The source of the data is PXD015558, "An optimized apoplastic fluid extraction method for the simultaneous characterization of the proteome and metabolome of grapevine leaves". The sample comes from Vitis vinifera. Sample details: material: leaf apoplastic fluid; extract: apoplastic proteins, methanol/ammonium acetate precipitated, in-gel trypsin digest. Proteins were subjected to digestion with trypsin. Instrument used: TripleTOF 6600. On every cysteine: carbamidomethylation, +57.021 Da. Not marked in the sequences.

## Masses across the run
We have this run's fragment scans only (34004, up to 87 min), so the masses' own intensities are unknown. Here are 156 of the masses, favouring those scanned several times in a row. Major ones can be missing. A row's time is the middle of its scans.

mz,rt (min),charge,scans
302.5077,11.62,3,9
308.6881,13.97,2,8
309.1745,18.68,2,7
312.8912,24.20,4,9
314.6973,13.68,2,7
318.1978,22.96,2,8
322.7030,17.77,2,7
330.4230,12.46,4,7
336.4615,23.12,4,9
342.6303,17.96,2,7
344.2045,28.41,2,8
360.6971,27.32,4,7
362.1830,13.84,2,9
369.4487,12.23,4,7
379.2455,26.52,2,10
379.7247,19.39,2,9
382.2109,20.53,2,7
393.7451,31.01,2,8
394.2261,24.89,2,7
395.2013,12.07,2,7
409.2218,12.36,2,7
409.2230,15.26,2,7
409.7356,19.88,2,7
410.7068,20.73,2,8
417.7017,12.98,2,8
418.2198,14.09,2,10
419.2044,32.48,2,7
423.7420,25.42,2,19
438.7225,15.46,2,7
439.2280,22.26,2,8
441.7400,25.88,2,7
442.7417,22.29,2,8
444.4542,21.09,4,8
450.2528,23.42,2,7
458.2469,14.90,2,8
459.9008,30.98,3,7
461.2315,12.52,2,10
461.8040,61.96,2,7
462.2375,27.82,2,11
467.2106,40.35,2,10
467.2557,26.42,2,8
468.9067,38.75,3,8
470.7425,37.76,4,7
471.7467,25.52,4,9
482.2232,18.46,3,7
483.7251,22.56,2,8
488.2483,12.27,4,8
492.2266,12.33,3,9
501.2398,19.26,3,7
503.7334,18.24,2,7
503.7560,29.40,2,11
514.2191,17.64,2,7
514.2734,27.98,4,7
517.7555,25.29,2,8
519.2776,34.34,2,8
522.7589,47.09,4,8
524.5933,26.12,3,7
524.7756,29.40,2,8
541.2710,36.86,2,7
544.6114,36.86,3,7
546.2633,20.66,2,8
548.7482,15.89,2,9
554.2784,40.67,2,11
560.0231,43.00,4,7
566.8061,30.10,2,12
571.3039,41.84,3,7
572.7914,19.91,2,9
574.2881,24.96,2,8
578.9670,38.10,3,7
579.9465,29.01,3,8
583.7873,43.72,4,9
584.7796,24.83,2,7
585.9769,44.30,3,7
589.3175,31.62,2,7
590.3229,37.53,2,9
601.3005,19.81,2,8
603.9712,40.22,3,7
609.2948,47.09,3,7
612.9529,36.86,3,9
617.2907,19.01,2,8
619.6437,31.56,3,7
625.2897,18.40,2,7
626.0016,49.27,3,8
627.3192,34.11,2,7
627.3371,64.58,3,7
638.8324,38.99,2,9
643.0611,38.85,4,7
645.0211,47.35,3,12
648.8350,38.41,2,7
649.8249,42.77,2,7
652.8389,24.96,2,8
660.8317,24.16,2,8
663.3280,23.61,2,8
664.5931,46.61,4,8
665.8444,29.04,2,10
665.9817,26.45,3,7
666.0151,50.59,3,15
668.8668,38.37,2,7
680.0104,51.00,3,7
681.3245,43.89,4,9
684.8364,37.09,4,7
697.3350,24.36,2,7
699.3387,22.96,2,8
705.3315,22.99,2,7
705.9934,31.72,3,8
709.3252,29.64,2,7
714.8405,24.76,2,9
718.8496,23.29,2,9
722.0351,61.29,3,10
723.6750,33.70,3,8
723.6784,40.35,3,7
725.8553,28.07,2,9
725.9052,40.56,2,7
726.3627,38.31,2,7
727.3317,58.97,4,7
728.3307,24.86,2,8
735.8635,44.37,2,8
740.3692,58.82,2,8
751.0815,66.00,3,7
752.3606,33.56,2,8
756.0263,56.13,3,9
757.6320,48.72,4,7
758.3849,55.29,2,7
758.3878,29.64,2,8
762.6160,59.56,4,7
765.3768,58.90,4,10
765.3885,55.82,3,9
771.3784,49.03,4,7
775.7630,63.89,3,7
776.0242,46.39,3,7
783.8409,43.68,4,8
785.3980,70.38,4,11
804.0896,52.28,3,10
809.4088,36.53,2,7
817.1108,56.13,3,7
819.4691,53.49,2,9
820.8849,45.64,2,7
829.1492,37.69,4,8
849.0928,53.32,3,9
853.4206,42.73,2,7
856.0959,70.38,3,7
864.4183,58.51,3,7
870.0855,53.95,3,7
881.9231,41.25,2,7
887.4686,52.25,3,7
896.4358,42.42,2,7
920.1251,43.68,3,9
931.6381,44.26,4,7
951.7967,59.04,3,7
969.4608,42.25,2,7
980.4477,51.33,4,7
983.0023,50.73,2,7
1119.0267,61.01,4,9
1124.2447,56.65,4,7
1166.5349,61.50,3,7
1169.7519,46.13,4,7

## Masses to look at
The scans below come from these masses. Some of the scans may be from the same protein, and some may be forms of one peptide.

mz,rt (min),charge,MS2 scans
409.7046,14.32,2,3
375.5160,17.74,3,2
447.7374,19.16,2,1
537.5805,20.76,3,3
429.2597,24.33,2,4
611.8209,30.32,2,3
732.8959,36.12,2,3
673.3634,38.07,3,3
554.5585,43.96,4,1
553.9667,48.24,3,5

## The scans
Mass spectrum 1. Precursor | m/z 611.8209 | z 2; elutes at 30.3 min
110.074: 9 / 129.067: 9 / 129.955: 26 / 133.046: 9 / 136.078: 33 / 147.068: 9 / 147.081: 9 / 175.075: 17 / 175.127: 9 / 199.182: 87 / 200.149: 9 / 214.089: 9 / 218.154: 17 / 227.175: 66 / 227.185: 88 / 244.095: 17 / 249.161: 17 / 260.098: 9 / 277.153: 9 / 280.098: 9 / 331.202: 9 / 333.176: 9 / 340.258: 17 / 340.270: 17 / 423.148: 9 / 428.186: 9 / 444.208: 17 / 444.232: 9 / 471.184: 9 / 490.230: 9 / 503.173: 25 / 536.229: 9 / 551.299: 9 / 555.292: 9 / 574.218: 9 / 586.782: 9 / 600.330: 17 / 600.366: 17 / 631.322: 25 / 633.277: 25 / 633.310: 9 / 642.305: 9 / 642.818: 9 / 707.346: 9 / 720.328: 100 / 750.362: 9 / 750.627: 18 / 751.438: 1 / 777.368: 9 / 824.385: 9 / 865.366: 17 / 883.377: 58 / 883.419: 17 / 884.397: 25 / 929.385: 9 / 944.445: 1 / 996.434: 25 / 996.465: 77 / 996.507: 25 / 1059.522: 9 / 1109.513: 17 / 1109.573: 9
Peak identities: Imm-Y 136.078 | a2 199.182 | y2 218.154 | b2 227.175 | DQ internal 244.095 | LY-CO internal 249.161 | LY internal 277.153 | y3 333.176 | b3 340.258 | YSGD internal 423.148 | y4-NH3 444.208 | y9-NH3²⁺ 490.230 | y10²⁺ 555.292 | y6 633.277 | y7 720.328 | y8-H2O 865.366 | y8 883.377 | y9 996.465 | b10-NH3 1059.522 | y10 1109.573
Potential peptides:
  ILLYSGDQDAK - very high
Source protein: Carboxypeptidase (VIT_14s0108g00110, D7SX69)

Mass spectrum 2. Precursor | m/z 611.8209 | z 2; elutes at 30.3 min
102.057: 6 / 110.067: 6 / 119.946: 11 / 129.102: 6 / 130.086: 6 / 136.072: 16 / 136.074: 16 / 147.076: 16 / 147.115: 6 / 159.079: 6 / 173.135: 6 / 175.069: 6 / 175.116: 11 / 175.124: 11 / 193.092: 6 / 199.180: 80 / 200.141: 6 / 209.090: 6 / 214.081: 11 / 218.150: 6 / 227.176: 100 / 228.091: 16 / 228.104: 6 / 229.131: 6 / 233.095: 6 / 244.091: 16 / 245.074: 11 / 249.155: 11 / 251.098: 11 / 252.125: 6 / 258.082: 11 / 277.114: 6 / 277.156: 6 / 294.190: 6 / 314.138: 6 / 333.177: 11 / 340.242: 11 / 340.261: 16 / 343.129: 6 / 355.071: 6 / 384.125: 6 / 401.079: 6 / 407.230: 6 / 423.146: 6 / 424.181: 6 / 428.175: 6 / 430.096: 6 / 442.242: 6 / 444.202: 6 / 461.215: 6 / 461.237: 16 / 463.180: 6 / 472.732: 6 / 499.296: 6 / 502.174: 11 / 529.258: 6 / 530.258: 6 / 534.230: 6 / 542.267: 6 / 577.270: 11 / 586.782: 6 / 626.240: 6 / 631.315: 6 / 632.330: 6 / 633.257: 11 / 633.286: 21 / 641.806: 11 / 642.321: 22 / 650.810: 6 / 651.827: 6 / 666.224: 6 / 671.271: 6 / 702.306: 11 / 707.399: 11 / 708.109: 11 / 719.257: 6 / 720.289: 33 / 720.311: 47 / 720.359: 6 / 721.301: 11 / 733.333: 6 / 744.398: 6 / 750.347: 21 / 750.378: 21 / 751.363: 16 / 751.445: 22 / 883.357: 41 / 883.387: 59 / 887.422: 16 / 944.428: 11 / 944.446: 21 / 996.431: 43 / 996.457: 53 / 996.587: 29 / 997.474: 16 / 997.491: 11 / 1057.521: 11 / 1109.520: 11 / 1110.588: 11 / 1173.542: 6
Same precursor as scan 1 and at about the same time. Recurring here: scan 1's b2, b3, y2, y3, y6, y7, y8 and y9.
Peak identities: y1-H2O 129.102 | y1-NH3 130.086 | Imm-Y 136.074 | y1 147.115 | a2 199.180 | y2-H2O 200.141 | y2 218.150 | b2 227.176 | y3 333.177 | b3 340.261 | YSGD internal 423.146 | y4-NH3 444.202 | y4 461.237 | y6 633.286 | y7-H2O 702.306 | y7 720.311 | b7-H2O 744.398 | y8 883.387 | y9 996.457 | y9 isotope 997.474
Potential peptides:
  ILLYSGDQDAK - very high
Source protein: Carboxypeptidase (VIT_14s0108g00110, D7SX69)

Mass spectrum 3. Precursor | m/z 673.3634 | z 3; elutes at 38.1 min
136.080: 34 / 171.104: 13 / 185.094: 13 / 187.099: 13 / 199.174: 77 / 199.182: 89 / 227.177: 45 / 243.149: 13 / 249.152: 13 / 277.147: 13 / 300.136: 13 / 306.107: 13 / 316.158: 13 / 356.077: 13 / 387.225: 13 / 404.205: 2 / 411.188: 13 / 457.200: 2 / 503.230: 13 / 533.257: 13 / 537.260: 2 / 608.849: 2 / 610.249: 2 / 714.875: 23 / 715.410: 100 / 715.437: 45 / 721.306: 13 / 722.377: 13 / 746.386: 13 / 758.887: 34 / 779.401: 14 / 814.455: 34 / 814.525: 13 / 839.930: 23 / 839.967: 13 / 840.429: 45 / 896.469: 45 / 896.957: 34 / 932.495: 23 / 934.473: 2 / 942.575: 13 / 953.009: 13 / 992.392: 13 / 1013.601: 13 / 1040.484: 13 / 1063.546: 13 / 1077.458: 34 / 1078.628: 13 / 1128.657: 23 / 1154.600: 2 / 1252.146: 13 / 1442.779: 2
Relative to scan 1, this peptide measures about 795.44 Da heavier. The peaks in common include scan 1's b2. Moved by the same mass, divided by the ion's charge: that scan's y2 to 1013.601 (y9 here), y10²⁺ to 953.009 (y17²⁺ here).
Peak identities: a2 199.182 | b2 227.177 | y13²⁺ 714.875 | y6 715.410 | y7 814.455 | y15²⁺ 839.930 | y15²⁺ isotope 840.429 | y16²⁺ 896.469 | y16²⁺ isotope 896.957 | y8 942.575 | y17²⁺ 953.009 | y9 1013.601 | y10 1128.657
Potential peptides:
  ILLYSGDQDAKVPLTQTR - high
Source protein: Carboxypeptidase (VIT_14s0108g00110, D7SX69)

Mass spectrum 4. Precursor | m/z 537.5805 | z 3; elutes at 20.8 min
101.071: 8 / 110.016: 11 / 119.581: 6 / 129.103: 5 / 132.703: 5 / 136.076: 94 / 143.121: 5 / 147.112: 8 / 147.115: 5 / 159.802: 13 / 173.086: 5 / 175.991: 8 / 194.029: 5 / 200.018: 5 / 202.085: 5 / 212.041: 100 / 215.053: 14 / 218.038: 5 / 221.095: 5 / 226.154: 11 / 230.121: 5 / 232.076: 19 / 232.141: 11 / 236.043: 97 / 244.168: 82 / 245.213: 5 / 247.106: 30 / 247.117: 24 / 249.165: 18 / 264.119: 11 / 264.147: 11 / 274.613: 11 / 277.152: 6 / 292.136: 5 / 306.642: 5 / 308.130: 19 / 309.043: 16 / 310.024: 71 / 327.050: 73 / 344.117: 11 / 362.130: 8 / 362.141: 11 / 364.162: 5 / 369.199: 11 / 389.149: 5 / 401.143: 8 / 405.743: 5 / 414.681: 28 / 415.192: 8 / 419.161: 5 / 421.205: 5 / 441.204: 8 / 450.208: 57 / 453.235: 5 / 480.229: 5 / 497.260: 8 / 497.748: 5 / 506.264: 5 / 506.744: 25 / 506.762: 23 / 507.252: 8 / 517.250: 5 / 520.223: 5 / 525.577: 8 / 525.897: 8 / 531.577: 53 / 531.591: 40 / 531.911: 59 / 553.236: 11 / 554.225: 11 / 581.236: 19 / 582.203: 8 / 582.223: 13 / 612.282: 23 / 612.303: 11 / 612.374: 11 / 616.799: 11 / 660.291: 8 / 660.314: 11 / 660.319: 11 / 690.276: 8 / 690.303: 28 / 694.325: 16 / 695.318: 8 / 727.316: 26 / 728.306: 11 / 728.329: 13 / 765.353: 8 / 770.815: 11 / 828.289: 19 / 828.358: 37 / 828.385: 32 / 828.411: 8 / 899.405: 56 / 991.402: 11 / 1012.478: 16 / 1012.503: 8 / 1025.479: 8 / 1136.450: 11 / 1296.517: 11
Peak identities: a1 101.071 | Imm-Y 136.076 | y2 232.141 | b2 292.136 | y5²⁺ 306.642 | YSG internal 308.130 | b3-NH3 362.130 | y6²⁺ 364.162 | y3 369.199 | y7²⁺ 414.681 | b4-NH3 419.161 | SGYI internal 421.205 | y8-H2O²⁺ 441.204 | y8²⁺ 450.208 | y4-NH3 480.229 | y4 497.260 | y9-H2O²⁺ 497.748 | y9²⁺ 506.744 | y9²⁺ isotope 507.252 | precursor-H2O³⁺ 531.577 | precursor-NH3³⁺ 531.911 | b5-H2O 581.236 | b5-NH3 582.223 | y5 612.282 | y11²⁺ 616.799 | y12²⁺ 660.291 | b12²⁺ 690.303 | b6-H2O 694.325 | b6-NH3 695.318 | y6 727.316 | y6 isotope 728.329 | b7-H2O 765.353 | y7 828.358 | y8 899.405 | y9 1012.478
Potential peptides:
  QYSGYIATDDQHGR - very high
Source protein: Carboxypeptidase (VIT_14s0108g00110, D7SX69)

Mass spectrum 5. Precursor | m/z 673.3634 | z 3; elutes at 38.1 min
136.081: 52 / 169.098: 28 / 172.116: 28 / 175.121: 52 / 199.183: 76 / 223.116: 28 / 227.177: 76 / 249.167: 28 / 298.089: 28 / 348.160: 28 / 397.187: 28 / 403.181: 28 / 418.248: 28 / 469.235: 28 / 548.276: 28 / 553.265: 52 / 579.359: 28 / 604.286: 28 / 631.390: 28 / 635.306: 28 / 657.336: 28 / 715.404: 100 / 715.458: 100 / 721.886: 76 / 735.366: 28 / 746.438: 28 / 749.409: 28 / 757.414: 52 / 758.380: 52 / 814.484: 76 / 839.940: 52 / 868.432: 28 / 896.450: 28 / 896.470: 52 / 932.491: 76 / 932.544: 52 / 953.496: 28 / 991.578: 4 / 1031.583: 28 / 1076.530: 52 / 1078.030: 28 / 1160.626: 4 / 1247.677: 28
Same precursor as scan 3 and at about the same time. Recurring here: scan 3's b2, y6, y15²⁺ and y16²⁺.
Peak identities: y1 175.121 | a2 199.183 | b2 227.177 | y6 715.404 | y14-H2O²⁺ 749.409 | b14²⁺ 757.414 | y14²⁺ 758.380 | y7 814.484 | y15²⁺ 839.940 | y16²⁺ 896.470 | b10 1076.530
Potential peptides:
  ILLYSGDQDAKVPLTQTR - high
Source protein: Carboxypeptidase (VIT_14s0108g00110, D7SX69)

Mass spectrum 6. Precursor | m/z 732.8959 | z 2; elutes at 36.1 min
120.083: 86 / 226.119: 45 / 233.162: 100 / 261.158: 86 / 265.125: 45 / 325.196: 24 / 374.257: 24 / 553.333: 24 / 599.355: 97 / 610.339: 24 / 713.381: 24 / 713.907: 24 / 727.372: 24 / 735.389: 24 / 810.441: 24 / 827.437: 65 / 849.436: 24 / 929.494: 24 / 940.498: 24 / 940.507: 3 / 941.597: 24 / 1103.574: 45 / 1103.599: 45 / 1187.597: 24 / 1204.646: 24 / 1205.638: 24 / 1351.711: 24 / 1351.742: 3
Peak identities: Imm-F 120.083 | PQ internal 226.119 | a2 233.162 | b2 261.158 | y5 599.355 | y6 713.381 | b6-NH3 735.389 | y7-NH3 810.441 | y7 827.437 | b7-NH3 849.436 | y8 940.507 | y9 1103.574 | y10-NH3 1187.597 | y10 1204.646 | y10 isotope 1205.638 | y11 1351.711
Potential peptides:
  IFTYLNNPQVQK - very high
Source protein: Carboxypeptidase (VIT_14s0108g00110, D7SX69)

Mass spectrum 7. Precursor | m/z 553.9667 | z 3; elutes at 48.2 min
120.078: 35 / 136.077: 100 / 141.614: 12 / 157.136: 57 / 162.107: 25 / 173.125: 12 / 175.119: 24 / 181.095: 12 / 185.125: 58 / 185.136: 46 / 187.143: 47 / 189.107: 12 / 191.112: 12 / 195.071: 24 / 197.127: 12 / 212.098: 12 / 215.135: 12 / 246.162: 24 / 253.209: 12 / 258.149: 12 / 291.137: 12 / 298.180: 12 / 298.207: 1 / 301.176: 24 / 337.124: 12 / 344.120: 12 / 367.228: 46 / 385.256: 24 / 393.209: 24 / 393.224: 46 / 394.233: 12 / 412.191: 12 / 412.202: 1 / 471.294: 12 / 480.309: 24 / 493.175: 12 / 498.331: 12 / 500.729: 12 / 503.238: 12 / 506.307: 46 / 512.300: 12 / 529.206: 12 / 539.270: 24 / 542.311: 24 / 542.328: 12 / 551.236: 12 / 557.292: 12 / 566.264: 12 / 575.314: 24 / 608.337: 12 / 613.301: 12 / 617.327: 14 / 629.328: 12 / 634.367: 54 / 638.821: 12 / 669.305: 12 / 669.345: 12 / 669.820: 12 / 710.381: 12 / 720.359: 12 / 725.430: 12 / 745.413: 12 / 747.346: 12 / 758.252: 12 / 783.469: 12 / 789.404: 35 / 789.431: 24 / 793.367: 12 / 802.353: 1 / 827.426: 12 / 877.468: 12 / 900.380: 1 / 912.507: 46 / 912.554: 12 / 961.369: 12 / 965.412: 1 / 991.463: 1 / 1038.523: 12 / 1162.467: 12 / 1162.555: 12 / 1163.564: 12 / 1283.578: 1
Peak identities: Imm-F 120.078 | a2 157.136 | y1 175.119 | b2 185.125 | y2 246.162 | SIG internal 258.149 | b3 298.207 | b4-H2O 367.228 | b4 385.256 | y3 393.224 | y3 isotope 394.233 | b5-H2O 480.309 | b5 498.331 | y4 506.307 | y5-NH3 617.327 | y13-H2O²⁺ 629.328 | y5 634.367 | y6-NH3 745.413 | y7 877.468 | y9 991.463 | y12 1162.555 | y12 isotope 1163.564
Potential peptides:
  ALLSIGGGGGDQQLFAR - very high
Source protein: GH18 domain-containing protein (VIT_11s0149g00280, D7T541)

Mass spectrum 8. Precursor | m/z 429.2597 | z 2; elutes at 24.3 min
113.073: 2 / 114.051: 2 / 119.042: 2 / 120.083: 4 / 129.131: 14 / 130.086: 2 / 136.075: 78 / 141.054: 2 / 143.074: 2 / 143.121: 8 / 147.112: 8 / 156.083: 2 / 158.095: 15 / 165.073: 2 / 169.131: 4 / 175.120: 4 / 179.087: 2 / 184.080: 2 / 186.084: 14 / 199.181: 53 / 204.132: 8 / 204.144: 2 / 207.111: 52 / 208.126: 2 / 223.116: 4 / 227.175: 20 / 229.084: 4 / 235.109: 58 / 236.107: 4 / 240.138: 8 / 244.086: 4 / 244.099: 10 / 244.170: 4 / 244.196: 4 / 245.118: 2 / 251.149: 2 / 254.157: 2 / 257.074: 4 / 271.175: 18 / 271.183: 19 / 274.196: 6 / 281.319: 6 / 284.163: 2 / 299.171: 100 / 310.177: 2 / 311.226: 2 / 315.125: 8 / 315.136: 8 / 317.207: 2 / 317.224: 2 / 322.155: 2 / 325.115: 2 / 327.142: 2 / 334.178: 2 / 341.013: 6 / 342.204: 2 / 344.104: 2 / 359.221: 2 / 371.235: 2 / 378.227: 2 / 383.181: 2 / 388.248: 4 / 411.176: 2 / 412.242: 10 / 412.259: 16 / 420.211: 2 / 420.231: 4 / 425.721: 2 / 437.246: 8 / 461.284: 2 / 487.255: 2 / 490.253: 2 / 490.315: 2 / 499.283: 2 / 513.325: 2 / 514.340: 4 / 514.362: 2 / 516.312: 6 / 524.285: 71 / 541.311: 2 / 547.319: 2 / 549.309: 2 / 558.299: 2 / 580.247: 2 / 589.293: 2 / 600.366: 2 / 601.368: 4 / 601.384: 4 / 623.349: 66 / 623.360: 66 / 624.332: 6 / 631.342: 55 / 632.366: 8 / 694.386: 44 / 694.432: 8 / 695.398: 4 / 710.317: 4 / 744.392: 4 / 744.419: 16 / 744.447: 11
Peak identities: y1-NH3 130.086 | y1 147.112 | a2 199.181 | y2 204.132 | b2 227.175 | DQA internal 315.125 | y3 317.224 | b3 342.204 | y4-NH3 371.235 | y4 388.248 | y5-NH3 499.283 | y5 516.312 | b5-NH3 524.285 | b5 541.311 | y6 631.342 | b7-NH3 694.386 | b7-NH3 isotope 695.398 | y7 744.419
Potential peptides:
  LIDQALGK - high
Source protein: CBBY-like protein (CBBY_0, A0A438GSI4)

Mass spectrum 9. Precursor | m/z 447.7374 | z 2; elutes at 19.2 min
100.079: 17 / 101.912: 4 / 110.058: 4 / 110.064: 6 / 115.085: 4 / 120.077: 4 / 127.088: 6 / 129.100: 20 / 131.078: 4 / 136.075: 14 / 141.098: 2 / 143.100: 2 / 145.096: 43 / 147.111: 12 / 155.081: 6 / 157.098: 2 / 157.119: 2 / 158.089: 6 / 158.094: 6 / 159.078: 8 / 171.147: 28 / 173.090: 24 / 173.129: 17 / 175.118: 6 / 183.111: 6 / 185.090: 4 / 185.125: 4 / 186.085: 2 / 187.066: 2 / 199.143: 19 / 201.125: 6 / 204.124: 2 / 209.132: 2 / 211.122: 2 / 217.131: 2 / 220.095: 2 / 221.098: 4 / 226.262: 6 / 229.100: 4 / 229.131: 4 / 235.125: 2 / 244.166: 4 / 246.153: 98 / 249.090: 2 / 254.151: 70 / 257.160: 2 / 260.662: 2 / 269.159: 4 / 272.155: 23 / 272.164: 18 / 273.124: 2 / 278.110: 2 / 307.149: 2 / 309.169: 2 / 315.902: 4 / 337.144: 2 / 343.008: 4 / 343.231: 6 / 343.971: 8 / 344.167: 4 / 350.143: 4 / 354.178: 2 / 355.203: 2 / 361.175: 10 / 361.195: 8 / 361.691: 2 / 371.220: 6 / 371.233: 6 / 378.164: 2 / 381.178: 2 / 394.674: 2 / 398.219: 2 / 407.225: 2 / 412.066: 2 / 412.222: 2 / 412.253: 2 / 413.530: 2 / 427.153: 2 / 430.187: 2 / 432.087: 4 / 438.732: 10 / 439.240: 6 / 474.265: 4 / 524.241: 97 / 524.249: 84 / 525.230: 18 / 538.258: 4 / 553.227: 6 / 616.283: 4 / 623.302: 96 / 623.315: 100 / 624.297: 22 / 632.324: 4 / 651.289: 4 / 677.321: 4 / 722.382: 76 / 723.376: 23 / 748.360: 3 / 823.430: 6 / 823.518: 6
Peak identities: Imm-Y 136.075 | a2 145.096 | b2-H2O 155.081 | y1-NH3 158.094 | VV-CO internal 171.147 | b2 173.090 | TV-CO internal 173.129 | y1 175.118 | TV-H2O internal 183.111 | VV internal 199.143 | TV internal 201.125 | y2-NH3 229.131 | a3 244.166 | y2 246.153 | b3-H2O 254.151 | b3 272.164 | a4 343.231 | y3-NH3 344.167 | y3 361.175 | y6²⁺ 361.691 | b4 371.233 | VYD internal 378.164 | y7²⁺ 412.222 | precursor-H2O²⁺ 438.732 | precursor-NH3²⁺ 439.240 | y4 524.249 | y5 623.315 | y6 722.382 | y6 isotope 723.376 | y7 823.430
Potential peptides:
  ATVVYDAR - very high
Source protein: GH18 domain-containing protein (VIT_11s0149g00280, D7T541)

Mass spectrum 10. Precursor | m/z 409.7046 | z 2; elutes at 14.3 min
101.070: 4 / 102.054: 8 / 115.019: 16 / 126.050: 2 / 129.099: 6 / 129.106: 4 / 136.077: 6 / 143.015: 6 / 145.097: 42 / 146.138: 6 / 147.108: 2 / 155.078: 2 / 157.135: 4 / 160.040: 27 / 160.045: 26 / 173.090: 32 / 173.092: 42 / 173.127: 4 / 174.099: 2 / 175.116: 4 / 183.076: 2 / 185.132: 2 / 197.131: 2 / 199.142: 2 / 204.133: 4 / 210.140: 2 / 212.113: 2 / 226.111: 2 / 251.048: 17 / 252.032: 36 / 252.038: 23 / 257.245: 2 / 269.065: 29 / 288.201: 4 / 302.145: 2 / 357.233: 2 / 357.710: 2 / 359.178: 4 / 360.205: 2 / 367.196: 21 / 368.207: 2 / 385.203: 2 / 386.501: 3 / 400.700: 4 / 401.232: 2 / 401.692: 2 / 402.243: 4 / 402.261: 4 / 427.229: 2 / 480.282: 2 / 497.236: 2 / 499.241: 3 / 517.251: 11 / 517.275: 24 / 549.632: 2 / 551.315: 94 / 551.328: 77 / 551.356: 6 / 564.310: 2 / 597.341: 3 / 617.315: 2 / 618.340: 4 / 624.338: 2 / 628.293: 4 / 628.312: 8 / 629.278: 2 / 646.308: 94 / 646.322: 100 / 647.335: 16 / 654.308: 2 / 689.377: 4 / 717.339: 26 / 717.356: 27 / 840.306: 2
Peak identities: Imm-E 102.054 | a2 145.097 | b2-H2O 155.078 | b2 173.092 | b2 isotope 174.099 | y1 175.116 | y2 288.201 | b3 302.145 | y6²⁺ 359.178 | precursor-H2O²⁺ 400.700 | y3 402.243 | y4 517.275 | y5-H2O 628.312 | y5-NH3 629.278 | y5 646.322 | y5 isotope 647.335 | y6 717.356
Potential peptides:
  TAEDNLR - very high
Source protein: Carboxypeptidase (VIT_14s0108g00110, D7SX69)

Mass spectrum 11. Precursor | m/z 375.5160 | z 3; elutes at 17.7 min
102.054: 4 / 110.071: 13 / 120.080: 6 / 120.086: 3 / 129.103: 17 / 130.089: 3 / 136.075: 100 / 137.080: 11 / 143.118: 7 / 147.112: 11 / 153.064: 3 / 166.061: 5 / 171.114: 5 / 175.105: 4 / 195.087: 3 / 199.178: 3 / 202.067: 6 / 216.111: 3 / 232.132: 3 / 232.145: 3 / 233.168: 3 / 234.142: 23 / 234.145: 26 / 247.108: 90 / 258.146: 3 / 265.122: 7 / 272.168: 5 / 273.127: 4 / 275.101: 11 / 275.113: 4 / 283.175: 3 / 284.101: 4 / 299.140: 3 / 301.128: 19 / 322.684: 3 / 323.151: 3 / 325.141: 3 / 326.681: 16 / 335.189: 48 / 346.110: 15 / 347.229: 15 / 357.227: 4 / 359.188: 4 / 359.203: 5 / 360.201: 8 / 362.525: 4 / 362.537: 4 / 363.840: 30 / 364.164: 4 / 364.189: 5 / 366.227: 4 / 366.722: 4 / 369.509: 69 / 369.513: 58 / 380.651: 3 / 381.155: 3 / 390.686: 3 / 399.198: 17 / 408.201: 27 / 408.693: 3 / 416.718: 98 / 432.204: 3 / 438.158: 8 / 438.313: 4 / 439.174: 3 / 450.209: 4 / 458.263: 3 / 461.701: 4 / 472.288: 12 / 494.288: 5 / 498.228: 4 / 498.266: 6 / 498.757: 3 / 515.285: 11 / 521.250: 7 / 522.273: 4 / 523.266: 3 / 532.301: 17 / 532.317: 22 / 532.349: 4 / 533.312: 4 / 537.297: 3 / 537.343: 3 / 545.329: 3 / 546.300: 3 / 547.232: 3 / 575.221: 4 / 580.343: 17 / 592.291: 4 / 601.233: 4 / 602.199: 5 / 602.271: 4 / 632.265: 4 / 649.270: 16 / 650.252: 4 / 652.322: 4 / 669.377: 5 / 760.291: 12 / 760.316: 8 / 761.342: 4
Peak identities: a1 102.054 | Imm-H 110.071 | y1-H2O 129.103 | y1-NH3 130.089 | Imm-Y 136.075 | Imm-Y isotope 137.080 | y1 147.112 | HG internal 195.087 | y2 234.145 | y5-NH3²⁺ 258.146 | a2 265.122 | b2-H2O 275.101 | YH internal 301.128 | HGQ internal 323.151 | y6-NH3²⁺ 326.681 | y6²⁺ 335.189 | y3 347.229 | precursor-H2O³⁺ 369.513 | b6-H2O²⁺ 380.651 | b6-NH3²⁺ 381.155 | y7-NH3²⁺ 408.201 | y7²⁺ 416.718 | b3-H2O 438.158 | y4-NH3 458.263 | y8²⁺ 498.266 | y5-NH3 515.285 | y5 532.317 | y5 isotope 533.312 | b4-H2O 575.221 | b5-H2O 632.265 | b5 650.252 | y6-NH3 652.322 | y6 669.377 | b6-H2O 760.316
Potential peptides:
  EYYHGQLSK - high
Source protein: Carboxypeptidase (VIT_14s0108g00110, D7SX69)

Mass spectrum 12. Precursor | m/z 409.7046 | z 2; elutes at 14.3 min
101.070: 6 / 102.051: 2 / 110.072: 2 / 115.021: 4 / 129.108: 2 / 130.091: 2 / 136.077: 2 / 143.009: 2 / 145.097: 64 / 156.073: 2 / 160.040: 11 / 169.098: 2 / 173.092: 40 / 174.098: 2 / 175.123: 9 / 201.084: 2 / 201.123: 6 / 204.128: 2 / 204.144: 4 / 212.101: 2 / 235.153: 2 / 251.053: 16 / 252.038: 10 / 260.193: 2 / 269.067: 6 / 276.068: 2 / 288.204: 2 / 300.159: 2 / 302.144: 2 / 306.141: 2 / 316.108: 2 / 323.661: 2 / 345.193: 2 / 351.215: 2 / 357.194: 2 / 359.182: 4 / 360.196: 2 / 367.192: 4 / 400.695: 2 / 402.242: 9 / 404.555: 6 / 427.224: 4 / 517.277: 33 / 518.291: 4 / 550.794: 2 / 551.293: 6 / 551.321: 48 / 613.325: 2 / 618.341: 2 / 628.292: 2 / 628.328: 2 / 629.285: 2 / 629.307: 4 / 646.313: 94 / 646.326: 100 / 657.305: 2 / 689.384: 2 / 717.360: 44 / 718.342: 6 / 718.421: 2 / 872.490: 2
The same precursor as scan 10 and at about the same time. The peaks in common include that scan's b2, b3, y2, y3, y4, y5, y6 and y6²⁺.
Peak identities: a2 145.097 | b2 173.092 | b2 isotope 174.098 | y1 175.123 | AE internal 201.084 | y2 288.204 | b3 302.144 | y5²⁺ 323.661 | y6²⁺ 359.182 | precursor-H2O²⁺ 400.695 | y3 402.242 | y4 517.277 | y5-H2O 628.292 | y5-NH3 629.285 | y5 646.313 | y6 717.360
Potential peptides:
  TAEDNLR - very high
Source protein: Carboxypeptidase (VIT_14s0108g00110, D7SX69)

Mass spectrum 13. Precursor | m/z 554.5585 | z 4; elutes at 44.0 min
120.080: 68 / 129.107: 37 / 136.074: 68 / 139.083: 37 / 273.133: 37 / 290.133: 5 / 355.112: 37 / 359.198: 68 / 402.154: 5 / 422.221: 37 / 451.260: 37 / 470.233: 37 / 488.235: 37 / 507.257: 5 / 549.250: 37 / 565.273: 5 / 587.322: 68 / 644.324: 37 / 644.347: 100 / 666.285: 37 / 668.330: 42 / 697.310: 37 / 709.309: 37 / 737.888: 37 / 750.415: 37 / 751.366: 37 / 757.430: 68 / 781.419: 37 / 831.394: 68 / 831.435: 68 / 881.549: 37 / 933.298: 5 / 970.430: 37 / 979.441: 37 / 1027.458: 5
Peak identities: b2²⁺ 129.107 | Imm-Y 136.074 | y3 359.198 | b4-H2O 451.260 | y4-H2O 470.233 | y4 488.235 | y5 587.322 | y6 644.347 | y7 757.430
Potential peptides:
  KKPDPAIYTLAASTLGVEPSR selected as M+1 - high
Source protein: CBBY-like protein (CBBY_0, A0A438GSI4)

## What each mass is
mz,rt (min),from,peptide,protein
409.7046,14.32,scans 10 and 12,TAEDNLR,Carboxypeptidase (D7SX69)
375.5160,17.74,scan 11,EYYHGQLSK,Carboxypeptidase (D7SX69)
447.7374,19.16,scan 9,ATVVYDAR,GH18 domain-containing protein (D7T541)
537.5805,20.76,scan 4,QYSGYIATDDQHGR,Carboxypeptidase (D7SX69)
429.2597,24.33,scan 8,LIDQALGK,CBBY-like protein (A0A438GSI4)
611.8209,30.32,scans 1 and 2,ILLYSGDQDAK,Carboxypeptidase (D7SX69)
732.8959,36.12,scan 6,IFTYLNNPQVQK,Carboxypeptidase (D7SX69)
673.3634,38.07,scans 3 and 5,ILLYSGDQDAKVPLTQTR,Carboxypeptidase (D7SX69)
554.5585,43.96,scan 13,KKPDPAIYTLAASTLGVEPSR selected as M+1,CBBY-like protein (A0A438GSI4)
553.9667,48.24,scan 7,ALLSIGGGGGDQQLFAR,GH18 domain-containing protein (D7T541)

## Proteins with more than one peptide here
- Scans 1, 2, 3, 4, 5, 6, 10, 11 and 12: 6 peptides of Carboxypeptidase (VIT_14s0108g00110, D7SX69). These scans cover residues 111-124, 215-221, 319-327, 393-404 and 449-466 of its 550 residues.
- Scans 7 and 9: 2 peptides of GH18 domain-containing protein (VIT_11s0149g00280, D7T541). These scans cover residues 94-110 and 307-314 of its 373 residues.
- Scans 8 and 13: 2 peptides of CBBY-like protein (CBBY_0, A0A438GSI4). These scans cover residues 188-195 and 237-257 of its 324 residues.